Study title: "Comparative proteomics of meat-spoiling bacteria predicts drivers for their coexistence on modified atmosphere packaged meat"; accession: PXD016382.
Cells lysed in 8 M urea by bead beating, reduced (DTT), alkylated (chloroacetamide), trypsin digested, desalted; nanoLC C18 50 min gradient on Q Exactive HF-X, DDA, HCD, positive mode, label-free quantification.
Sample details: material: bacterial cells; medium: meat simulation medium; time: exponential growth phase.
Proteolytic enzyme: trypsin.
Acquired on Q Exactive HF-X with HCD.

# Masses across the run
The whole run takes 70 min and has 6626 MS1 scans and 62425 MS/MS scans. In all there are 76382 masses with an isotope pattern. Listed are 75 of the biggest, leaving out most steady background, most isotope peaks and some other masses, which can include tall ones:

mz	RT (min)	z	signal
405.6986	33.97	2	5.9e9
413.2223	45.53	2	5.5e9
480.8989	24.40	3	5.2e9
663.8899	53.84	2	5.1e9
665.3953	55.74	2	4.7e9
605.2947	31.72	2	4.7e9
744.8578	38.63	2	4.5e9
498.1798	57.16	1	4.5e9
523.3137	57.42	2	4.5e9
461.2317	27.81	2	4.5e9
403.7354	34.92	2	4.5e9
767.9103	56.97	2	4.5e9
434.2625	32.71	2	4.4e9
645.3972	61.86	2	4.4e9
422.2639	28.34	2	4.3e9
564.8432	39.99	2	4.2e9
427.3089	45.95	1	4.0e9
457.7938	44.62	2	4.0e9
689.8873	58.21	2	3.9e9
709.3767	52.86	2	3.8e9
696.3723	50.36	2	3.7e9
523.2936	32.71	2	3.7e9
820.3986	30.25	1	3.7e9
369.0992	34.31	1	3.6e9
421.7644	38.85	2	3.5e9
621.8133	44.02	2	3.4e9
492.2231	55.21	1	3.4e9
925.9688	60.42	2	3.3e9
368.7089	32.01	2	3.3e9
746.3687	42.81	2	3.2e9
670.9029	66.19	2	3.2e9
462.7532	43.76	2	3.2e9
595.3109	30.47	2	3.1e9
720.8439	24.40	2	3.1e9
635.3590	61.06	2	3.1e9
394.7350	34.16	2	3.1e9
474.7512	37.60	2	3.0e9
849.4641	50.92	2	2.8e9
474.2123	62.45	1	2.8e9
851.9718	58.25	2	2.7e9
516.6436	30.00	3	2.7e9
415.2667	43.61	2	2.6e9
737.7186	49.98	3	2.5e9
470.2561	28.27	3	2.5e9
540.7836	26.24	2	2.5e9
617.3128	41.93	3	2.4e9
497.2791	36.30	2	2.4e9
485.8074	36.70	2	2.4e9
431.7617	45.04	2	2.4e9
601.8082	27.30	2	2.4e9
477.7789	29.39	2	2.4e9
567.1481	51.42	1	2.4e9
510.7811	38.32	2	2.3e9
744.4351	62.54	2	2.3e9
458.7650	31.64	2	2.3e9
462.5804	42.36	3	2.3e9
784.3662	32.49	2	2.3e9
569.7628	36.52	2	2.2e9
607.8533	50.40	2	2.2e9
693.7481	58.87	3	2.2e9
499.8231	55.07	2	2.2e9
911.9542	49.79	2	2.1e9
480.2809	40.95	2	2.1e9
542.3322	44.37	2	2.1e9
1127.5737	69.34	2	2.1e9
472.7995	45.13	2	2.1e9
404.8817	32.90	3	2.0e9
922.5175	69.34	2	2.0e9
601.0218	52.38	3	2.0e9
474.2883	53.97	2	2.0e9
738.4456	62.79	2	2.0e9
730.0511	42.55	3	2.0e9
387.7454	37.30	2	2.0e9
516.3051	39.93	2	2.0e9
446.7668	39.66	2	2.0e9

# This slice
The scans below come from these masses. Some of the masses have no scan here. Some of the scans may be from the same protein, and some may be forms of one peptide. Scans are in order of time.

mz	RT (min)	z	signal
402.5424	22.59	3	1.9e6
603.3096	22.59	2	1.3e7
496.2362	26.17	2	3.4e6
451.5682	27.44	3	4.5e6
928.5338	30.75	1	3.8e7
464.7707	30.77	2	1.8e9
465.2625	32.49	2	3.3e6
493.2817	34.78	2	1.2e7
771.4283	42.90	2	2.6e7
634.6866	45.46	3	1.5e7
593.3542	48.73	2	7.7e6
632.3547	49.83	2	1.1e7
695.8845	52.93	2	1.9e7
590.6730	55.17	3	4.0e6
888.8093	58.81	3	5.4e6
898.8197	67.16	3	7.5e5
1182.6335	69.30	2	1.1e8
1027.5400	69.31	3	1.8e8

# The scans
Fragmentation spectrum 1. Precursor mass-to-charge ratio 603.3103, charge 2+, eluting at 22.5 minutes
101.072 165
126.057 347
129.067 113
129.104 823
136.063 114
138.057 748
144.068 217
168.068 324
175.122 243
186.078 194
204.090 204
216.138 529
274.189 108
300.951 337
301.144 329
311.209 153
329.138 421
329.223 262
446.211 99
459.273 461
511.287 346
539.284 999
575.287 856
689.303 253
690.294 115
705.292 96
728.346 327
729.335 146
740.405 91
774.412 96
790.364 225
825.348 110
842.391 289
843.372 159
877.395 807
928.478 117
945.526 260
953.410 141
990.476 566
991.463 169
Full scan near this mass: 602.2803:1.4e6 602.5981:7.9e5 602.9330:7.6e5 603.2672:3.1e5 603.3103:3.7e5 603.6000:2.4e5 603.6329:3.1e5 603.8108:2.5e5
Likeliest peptide: SKISGTAEC[+57.0215]PR
P(correct): 0.99
Protein: Large ribosomal subunit protein uL18 (rplR, A0AAW9JVY7)
Assignments: y1 = 175.122 | b2 = 216.138 | b3-H2O = 311.209 | b3 = 329.223 | b8 = 774.412 | y7 = 790.364 | y8 = 877.395 | y9 = 990.476

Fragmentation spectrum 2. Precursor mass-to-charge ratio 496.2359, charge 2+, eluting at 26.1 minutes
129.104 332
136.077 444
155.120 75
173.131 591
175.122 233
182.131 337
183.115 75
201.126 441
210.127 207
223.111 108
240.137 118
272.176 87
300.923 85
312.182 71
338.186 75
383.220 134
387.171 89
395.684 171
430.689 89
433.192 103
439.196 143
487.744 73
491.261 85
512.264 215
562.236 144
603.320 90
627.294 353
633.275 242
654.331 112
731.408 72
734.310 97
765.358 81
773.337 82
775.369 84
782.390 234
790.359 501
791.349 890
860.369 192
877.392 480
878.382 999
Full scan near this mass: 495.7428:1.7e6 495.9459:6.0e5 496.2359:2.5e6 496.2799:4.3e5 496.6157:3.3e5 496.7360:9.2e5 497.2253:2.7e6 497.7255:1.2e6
Likeliest peptide: no reliable match

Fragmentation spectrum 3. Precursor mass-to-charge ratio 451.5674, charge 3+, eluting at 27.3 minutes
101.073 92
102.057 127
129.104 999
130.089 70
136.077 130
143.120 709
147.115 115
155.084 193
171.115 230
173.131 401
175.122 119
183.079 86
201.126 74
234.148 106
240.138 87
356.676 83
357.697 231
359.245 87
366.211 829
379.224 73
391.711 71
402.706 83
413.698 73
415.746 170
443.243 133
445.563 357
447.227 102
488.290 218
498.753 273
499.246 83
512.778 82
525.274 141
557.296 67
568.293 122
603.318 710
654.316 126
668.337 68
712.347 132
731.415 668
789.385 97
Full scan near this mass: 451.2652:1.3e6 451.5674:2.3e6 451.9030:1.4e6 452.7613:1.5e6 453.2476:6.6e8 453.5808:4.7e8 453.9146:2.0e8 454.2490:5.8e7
Likeliest peptide: QAELEKEYQSK
P(correct): 0.99
Protein: Uncharacterized protein (RAK27_16430, A0AAW9K386)
Assignments: a1 = 101.073 | immonium E = 102.057 | y1-H2O = 129.104 | y1-NH3 = 130.089 | immonium Y = 136.077 | y1 = 147.115 | b2-NH3 = 183.079 | y2 = 234.148 | y6^2 = 391.711 | precursor-H2O^3 = 445.563 | y7-H2O^2 = 447.227 | y8^2 = 512.778 | y4 = 525.274 | y9-H2O^2 = 568.293 | y5 = 654.316

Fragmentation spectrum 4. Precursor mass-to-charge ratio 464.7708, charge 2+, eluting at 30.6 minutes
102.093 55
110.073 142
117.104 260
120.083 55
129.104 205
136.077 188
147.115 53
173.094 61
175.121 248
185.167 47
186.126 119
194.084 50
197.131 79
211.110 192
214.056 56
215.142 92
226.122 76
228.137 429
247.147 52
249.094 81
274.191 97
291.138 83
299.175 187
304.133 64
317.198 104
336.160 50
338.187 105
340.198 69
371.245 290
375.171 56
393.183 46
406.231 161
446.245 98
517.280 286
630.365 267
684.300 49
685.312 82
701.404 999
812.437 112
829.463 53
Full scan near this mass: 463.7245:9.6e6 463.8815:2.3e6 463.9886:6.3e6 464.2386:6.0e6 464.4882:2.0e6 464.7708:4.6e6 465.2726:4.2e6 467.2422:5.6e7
Likeliest peptide: VQALAEAAR
P(correct): 0.99
Protein: Large ribosomal subunit protein uL18 (rplR, A0AAW9JVY7)
Assignments: y1 = 175.121 | b2-NH3 = 211.110 | b2 = 228.137 | b3 = 299.175 | y3 = 317.198 | y8-H2O^2 = 406.231 | y4 = 446.245 | y5 = 517.280 | y6 = 630.365 | y7 = 701.404 | y8-NH3 = 812.437 | y8 = 829.463

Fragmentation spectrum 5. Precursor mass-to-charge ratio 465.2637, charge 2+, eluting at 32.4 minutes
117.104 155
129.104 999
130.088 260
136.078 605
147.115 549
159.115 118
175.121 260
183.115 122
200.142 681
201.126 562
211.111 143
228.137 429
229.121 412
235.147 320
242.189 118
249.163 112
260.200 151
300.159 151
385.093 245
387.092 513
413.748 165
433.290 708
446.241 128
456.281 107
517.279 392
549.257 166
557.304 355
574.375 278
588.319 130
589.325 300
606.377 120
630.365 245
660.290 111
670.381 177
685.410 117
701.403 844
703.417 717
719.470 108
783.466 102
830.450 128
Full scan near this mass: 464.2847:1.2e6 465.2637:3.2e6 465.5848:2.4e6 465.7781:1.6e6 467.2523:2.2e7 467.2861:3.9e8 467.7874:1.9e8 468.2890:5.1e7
Compared with scan 4, this peptide measures about 0.99 Da heavier. Recurring here: that scan's y1, y4, y5, y6 and y7. Shifted by that mass: scan 4's b2 to 229.121, b3 to 300.159, y8 to 830.450.
Likeliest peptide: VQ[+0.9840]ALAEAAR
P(correct): 0.99
Protein: Large ribosomal subunit protein uL18 (rplR, A0AAW9JVY7)
Assignments: y1 = 175.121 | a2 = 201.126 | b2-H2O = 211.111 | b2 = 229.121 | b3 = 300.159 | y4 = 446.241 | y5 = 517.279 | y6 = 630.365 | y7 = 701.403 | y8 = 830.450

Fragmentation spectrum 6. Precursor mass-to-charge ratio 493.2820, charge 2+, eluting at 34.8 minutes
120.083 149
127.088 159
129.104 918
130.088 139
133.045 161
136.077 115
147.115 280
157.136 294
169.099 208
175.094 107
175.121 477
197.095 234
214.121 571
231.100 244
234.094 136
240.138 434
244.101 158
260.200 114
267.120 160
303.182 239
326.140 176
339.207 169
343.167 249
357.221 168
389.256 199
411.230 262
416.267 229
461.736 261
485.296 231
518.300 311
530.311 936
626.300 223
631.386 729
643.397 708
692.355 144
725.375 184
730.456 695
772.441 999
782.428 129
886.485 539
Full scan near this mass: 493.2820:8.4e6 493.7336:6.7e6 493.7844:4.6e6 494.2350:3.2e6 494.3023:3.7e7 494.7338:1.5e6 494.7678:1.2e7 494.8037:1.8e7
Likeliest peptide: VNELNIQR
P(correct): 0.99
Protein: Uncharacterized protein (RAK27_16430, A0AAW9K386)
Assignments: y1 = 175.121 | b2-NH3 = 197.095 | b2 = 214.121 | y2 = 303.182 | b3-NH3 = 326.140 | b3 = 343.167 | y3 = 416.267 | y4 = 530.311 | y5 = 643.397 | y6 = 772.441 | y7 = 886.485

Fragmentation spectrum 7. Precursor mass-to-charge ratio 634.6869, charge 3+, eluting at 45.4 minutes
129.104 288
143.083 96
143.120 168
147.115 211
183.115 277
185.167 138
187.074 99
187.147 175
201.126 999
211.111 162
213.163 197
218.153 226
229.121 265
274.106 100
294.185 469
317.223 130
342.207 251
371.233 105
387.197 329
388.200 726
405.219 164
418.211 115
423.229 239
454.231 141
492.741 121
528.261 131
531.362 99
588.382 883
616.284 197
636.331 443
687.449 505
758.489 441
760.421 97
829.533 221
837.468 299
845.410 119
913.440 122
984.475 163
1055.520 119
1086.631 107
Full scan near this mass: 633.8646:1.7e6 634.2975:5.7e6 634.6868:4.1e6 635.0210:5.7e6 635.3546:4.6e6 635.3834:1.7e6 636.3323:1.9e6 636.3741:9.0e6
Likeliest peptide: EVSGESKVDAAAAVGTLVAK
P(correct): 0.90
Protein: Large ribosomal subunit protein uL18 (rplR, A0AAW9JVY7)
Assignments: y1-H2O = 129.104 | AA internal = 143.083 | y1 = 147.115 | LV-CO internal = 185.167 | GE internal = 187.074 | a2 = 201.126 | b2-H2O = 211.111 | LV internal = 213.163 | y2 = 218.153 | b2 = 229.121 | SGE internal = 274.106 | y3 = 317.223 | y8-NH3^2 = 371.233 | b10-H2O^2 = 492.741 | b11-H2O^2 = 528.261 | y5 = 531.362 | y6 = 588.382 | y7 = 687.449 | y8 = 758.489 | y9 = 829.533 | y18^2 = 837.468 | b9-H2O = 913.440 | b10-H2O = 984.475 | b11-H2O = 1055.520 | y12 = 1086.631

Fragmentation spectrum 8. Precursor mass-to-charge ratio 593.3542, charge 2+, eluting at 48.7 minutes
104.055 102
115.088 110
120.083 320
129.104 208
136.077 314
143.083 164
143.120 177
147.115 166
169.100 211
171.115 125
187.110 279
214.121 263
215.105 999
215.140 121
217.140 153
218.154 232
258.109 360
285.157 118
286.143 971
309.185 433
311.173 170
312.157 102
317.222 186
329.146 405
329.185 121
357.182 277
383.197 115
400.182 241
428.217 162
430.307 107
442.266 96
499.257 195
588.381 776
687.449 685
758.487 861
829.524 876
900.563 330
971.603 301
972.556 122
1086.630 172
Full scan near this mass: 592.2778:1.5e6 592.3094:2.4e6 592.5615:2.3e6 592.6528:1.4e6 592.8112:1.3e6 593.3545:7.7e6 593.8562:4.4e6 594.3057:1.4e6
Compared with scan 7, this peptide measures about 716.35 Da lighter. The peaks in common include scan 7's y1, y2, y3, y6, y7, y8, y9 and y12.
Likeliest peptide: VDAAAAVGTLVAK
P(correct): 0.99
Protein: Large ribosomal subunit protein uL18 (rplR, A0AAW9JVY7)
Assignments: AA-CO internal = 115.088 | y1-H2O = 129.104 | AA internal = 143.083 | AV-CO internal = 143.120 | y1 = 147.115 | AV internal = 171.115 | a2 = 187.110 | AAA internal = 214.121 | b2 = 215.105 | TL internal = 215.140 | y2 = 218.154 | AAAA internal = 285.157 | b3 = 286.143 | y3 = 317.222 | a4 = 329.185 | b4 = 357.182 | b5 = 428.217 | y4 = 430.307 | b6 = 499.257 | y6 = 588.381 | y7 = 687.449 | y8 = 758.487 | y9 = 829.524 | y10 = 900.563 | y11 = 971.603 | y12 = 1086.630

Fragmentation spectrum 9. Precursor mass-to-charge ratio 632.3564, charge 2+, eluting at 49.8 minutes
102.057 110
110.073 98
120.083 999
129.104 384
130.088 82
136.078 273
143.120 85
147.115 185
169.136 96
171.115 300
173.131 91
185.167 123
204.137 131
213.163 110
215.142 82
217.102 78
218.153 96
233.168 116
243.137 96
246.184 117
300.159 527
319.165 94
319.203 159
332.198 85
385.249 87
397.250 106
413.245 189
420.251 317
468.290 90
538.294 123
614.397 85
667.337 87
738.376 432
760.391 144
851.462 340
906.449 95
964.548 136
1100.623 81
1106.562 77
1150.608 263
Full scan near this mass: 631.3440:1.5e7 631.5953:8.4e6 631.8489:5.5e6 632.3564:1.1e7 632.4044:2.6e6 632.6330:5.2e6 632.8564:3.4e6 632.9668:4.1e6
Likeliest peptide: IGELIAEYEVK
P(correct): 0.99
Protein: Uncharacterized protein (RAK27_16430, A0AAW9K386)
Assignments: immonium E = 102.057 | y1-H2O = 129.104 | y1-NH3 = 130.088 | immonium Y = 136.078 | a2 = 143.120 | y1 = 147.115 | b2 = 171.115 | EL-CO internal = 215.142 | EL internal = 243.137 | y2 = 246.184 | b3 = 300.159 | a4 = 385.249 | b4 = 413.245 | y4 = 538.294 | y5 = 667.337 | y6 = 738.376 | y7 = 851.462 | y8 = 964.548 | y10 = 1150.608

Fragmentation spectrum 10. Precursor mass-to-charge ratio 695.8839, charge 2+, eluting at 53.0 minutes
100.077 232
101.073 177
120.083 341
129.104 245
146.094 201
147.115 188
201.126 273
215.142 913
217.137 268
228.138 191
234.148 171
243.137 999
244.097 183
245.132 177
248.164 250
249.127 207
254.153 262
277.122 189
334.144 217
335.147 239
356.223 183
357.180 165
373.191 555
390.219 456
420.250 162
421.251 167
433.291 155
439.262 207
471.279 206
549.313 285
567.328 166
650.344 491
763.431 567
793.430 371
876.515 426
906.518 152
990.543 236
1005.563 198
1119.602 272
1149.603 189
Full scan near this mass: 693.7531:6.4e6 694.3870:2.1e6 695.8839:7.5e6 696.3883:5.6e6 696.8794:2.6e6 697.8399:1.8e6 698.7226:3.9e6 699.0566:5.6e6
Likeliest peptide: GTLNELITESVSK
P(correct): 0.99
Protein: Uncharacterized protein (RAK27_16430, A0AAW9K386)
Assignments: y1-H2O = 129.104 | y1 = 147.115 | y2 = 234.148 | b3-H2O = 254.153 | ELI internal = 356.223 | LNE internal = 357.180 | y4 = 420.250 | y6 = 650.344 | y7 = 763.431 | y8 = 876.515 | y9 = 1005.563 | y10 = 1119.602

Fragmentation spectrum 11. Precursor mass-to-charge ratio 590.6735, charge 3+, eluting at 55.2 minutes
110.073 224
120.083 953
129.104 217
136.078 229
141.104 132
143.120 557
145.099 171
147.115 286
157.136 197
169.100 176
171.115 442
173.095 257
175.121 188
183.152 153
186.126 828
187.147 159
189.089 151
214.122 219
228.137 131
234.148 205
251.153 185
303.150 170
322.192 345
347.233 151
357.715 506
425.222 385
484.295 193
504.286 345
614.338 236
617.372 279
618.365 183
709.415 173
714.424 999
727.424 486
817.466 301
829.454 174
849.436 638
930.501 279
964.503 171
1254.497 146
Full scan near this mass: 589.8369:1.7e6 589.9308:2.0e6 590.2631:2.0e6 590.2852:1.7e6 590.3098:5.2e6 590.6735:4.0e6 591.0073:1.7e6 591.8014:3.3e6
Likeliest peptide: LHTVYLITDPIESIR
P(correct): 0.99
Protein: DUF1361 domain-containing protein (RAK27_08250, A0AAW9K5J1)
Assignments: immonium H = 110.073 | immonium Y = 136.078 | y1 = 175.121 | b2 = 251.153 | y6^2 = 357.715 | y4 = 504.286 | b5 = 614.338 | y5 = 617.372 | b6-H2O = 709.415 | y6 = 714.424 | b6 = 727.424 | y7 = 829.454 | y8 = 930.501

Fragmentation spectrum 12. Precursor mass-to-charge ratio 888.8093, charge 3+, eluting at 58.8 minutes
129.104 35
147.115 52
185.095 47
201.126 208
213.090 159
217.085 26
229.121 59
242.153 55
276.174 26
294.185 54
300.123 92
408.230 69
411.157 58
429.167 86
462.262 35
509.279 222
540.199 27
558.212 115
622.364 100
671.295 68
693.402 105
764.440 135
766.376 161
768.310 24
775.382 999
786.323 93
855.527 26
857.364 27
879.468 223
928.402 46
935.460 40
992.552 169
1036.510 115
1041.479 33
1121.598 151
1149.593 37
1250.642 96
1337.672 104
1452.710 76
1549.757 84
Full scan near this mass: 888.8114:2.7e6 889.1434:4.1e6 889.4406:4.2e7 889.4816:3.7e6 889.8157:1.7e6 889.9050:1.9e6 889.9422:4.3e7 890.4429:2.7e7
Likeliest peptide: IQFKPQIIEDTTTITDQMVDTVK
P(correct): 0.90
Protein: Uncharacterized protein (RAK27_16430, A0AAW9K386)
Assignments: y1-H2O = 129.104 | y1 = 147.115 | b2 = 242.153 | y4 = 462.262 | y14-H2O^2 = 775.382 | b7 = 855.527 | y8 = 935.460 | y9 = 1036.510 | y10 = 1149.593 | y11 = 1250.642 | y14-H2O = 1549.757
Further peaks fit a co-eluting peptide: DLPDSEELDAAITNFK (2+), giving b2 = 229.121 | y2 = 294.185 | y3 = 408.230 | y4 = 509.279 | y5 = 622.364 | y6 = 693.402 | y7 = 764.440 | b7 = 786.323 | y8 = 879.468 | y9 = 992.552 | y10 = 1121.598 | y12 = 1337.672 | y13 = 1452.710

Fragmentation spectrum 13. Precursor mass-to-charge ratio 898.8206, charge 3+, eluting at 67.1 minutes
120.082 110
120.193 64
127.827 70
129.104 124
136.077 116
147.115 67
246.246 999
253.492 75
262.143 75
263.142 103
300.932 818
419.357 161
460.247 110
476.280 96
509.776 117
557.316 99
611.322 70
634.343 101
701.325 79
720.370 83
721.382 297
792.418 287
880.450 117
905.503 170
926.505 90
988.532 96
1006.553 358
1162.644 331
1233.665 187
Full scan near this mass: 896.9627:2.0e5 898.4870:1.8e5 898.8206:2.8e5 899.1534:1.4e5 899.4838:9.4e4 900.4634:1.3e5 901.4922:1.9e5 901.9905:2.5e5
Likeliest peptide: SNKNIYAQVIDDVAGVTLASASTLDK with an M+1 precursor
P(correct): 0.90
Protein: Large ribosomal subunit protein uL18 (rplR, A0AAW9JVY7)
Assignments: y1-H2O = 129.104 | immonium Y = 136.077 | y1 = 147.115 | y2 = 262.143 | y4 = 476.280 | b9^2 = 509.776 | b10-H2O^2 = 557.316 | y6 = 634.343 | b6 = 720.370 | y7 = 721.382 | y8 = 792.418 | y9 = 905.503 | y10 = 1006.553 | y12 = 1162.644

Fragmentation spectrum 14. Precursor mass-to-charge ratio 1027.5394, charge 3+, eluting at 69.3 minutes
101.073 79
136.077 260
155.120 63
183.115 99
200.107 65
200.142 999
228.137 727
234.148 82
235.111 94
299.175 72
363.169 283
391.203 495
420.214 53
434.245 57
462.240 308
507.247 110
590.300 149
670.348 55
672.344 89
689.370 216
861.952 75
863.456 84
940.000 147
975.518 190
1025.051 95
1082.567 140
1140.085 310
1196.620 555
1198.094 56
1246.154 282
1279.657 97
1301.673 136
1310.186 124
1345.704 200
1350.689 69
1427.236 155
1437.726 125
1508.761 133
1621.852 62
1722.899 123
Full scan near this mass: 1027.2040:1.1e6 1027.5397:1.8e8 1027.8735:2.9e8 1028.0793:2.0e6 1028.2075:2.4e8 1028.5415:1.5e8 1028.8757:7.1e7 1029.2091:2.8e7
Likeliest peptide: NIYAQVIDDVAGVTLASASTLDKEVSGESK
P(correct): 0.99
Protein: Large ribosomal subunit protein uL18 (rplR, A0AAW9JVY7)
Assignments: immonium Q = 101.073 | immonium Y = 136.077 | AQ internal = 200.107 | a2 = 200.142 | b2 = 228.137 | y2 = 234.148 | YA internal = 235.111 | AQV internal = 299.175 | YAQ internal = 363.169 | b3 = 391.203 | y4 = 420.214 | a4 = 434.245 | b4 = 462.240 | y5 = 507.247 | b5 = 590.300 | b6-NH3 = 672.344 | b6 = 689.370 | y17^2 = 861.952 | y8 = 863.456 | y19^2 = 940.000 | y20^2 = 975.518 | y21^2 = 1025.051 | y22^2 = 1082.567 | y23^2 = 1140.085 | y24^2 = 1196.620 | y25^2 = 1246.154 | y12 = 1279.657 | y26-NH3^2 = 1301.673 | y26^2 = 1310.186 | y27^2 = 1345.704 | y13 = 1350.689 | y28^2 = 1427.236 | y14 = 1437.726 | y15 = 1508.761 | y16 = 1621.852 | y17 = 1722.899

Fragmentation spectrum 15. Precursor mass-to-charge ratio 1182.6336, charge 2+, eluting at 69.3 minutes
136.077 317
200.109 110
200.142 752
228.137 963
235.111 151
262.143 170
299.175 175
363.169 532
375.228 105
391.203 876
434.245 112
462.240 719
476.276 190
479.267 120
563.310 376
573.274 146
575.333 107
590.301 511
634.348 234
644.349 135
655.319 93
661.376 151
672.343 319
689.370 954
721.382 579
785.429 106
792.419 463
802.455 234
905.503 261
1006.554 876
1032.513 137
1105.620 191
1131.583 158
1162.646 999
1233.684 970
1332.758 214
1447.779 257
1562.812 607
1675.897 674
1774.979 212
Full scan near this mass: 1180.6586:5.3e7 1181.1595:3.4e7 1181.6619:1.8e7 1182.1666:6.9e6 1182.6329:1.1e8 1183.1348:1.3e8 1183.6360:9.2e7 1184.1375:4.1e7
Relative to scan 14, this peptide measures about 716.34 Da lighter. Recurring here: scan 14's b2, b3, b4, b5 and b6. Shifted by that mass: that scan's y12 to 563.310 (y5 here), y13 to 634.348 (y6 here), y14 to 721.382 (y7 here), y15 to 792.419 (y8 here), y16 to 905.503 (y9 here).
Likeliest peptide: NIYAQVIDDVAGVTLASASTLDK
P(correct): 0.99
Protein: Large ribosomal subunit protein uL18 (rplR, A0AAW9JVY7)
Assignments: immonium Y = 136.077 | a2 = 200.142 | b2 = 228.137 | YA internal = 235.111 | y2 = 262.143 | AQV internal = 299.175 | YAQ internal = 363.169 | y3 = 375.228 | b3 = 391.203 | a4 = 434.245 | b4 = 462.240 | y4 = 476.276 | y5 = 563.310 | b5-NH3 = 573.274 | b5 = 590.301 | y6 = 634.348 | a6 = 661.376 | b6-NH3 = 672.343 | b6 = 689.370 | y7 = 721.382 | b7-NH3 = 785.429 | y8 = 792.419 | b7 = 802.455 | y9 = 905.503 | y10 = 1006.554 | b9 = 1032.513 | y11 = 1105.620 | b10 = 1131.583 | y12 = 1162.646 | y13 = 1233.684 | y14 = 1332.758 | y15 = 1447.779 | y16 = 1562.812 | y17 = 1675.897 | y18 = 1774.979

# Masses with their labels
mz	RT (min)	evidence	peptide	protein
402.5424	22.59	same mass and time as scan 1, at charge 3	SKISGTAEC[+57.0215]PR	rplR
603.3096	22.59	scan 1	SKISGTAEC[+57.0215]PR	rplR
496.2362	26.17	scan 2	unknown	-
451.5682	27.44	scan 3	QAELEKEYQSK	Uncharacterized protein (A0AAW9K386)
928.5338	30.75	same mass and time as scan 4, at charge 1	VQALAEAAR	rplR
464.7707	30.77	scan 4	VQALAEAAR	rplR
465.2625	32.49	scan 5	VQ[+0.9840]ALAEAAR	rplR
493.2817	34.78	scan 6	VNELNIQR	Uncharacterized protein (A0AAW9K386)
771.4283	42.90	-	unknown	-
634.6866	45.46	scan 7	EVSGESKVDAAAAVGTLVAK	rplR
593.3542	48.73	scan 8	VDAAAAVGTLVAK	rplR
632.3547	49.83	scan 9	IGELIAEYEVK	Uncharacterized protein (A0AAW9K386)
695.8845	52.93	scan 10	GTLNELITESVSK	Uncharacterized protein (A0AAW9K386)
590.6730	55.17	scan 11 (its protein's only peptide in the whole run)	LHTVYLITDPIESIR	DUF1361 domain-containing protein (A0AAW9K5J1) (rests on one peptide)
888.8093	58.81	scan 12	IQFKPQIIEDTTTITDQMVDTVK	Uncharacterized protein (A0AAW9K386)
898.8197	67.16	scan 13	SNKNIYAQVIDDVAGVTLASASTLDK with an M+1 precursor	rplR
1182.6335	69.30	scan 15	NIYAQVIDDVAGVTLASASTLDK	rplR
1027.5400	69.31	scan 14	NIYAQVIDDVAGVTLASASTLDKEVSGESK	rplR

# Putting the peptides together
- Scans 1, 4, 5, 7, 8, 13, 14 and 15: 7 peptides of Large ribosomal subunit protein uL18 (rplR, A0AAW9JVY7). These scans cover residues 23-33, 39-84 and 107-115 of its 121 residues.
- Scans 3, 6, 9, 10 and 12: 5 peptides of Uncharacterized protein (RAK27_16430, A0AAW9K386). These scans cover residues 12-55 and 60-81 of its 441 residues.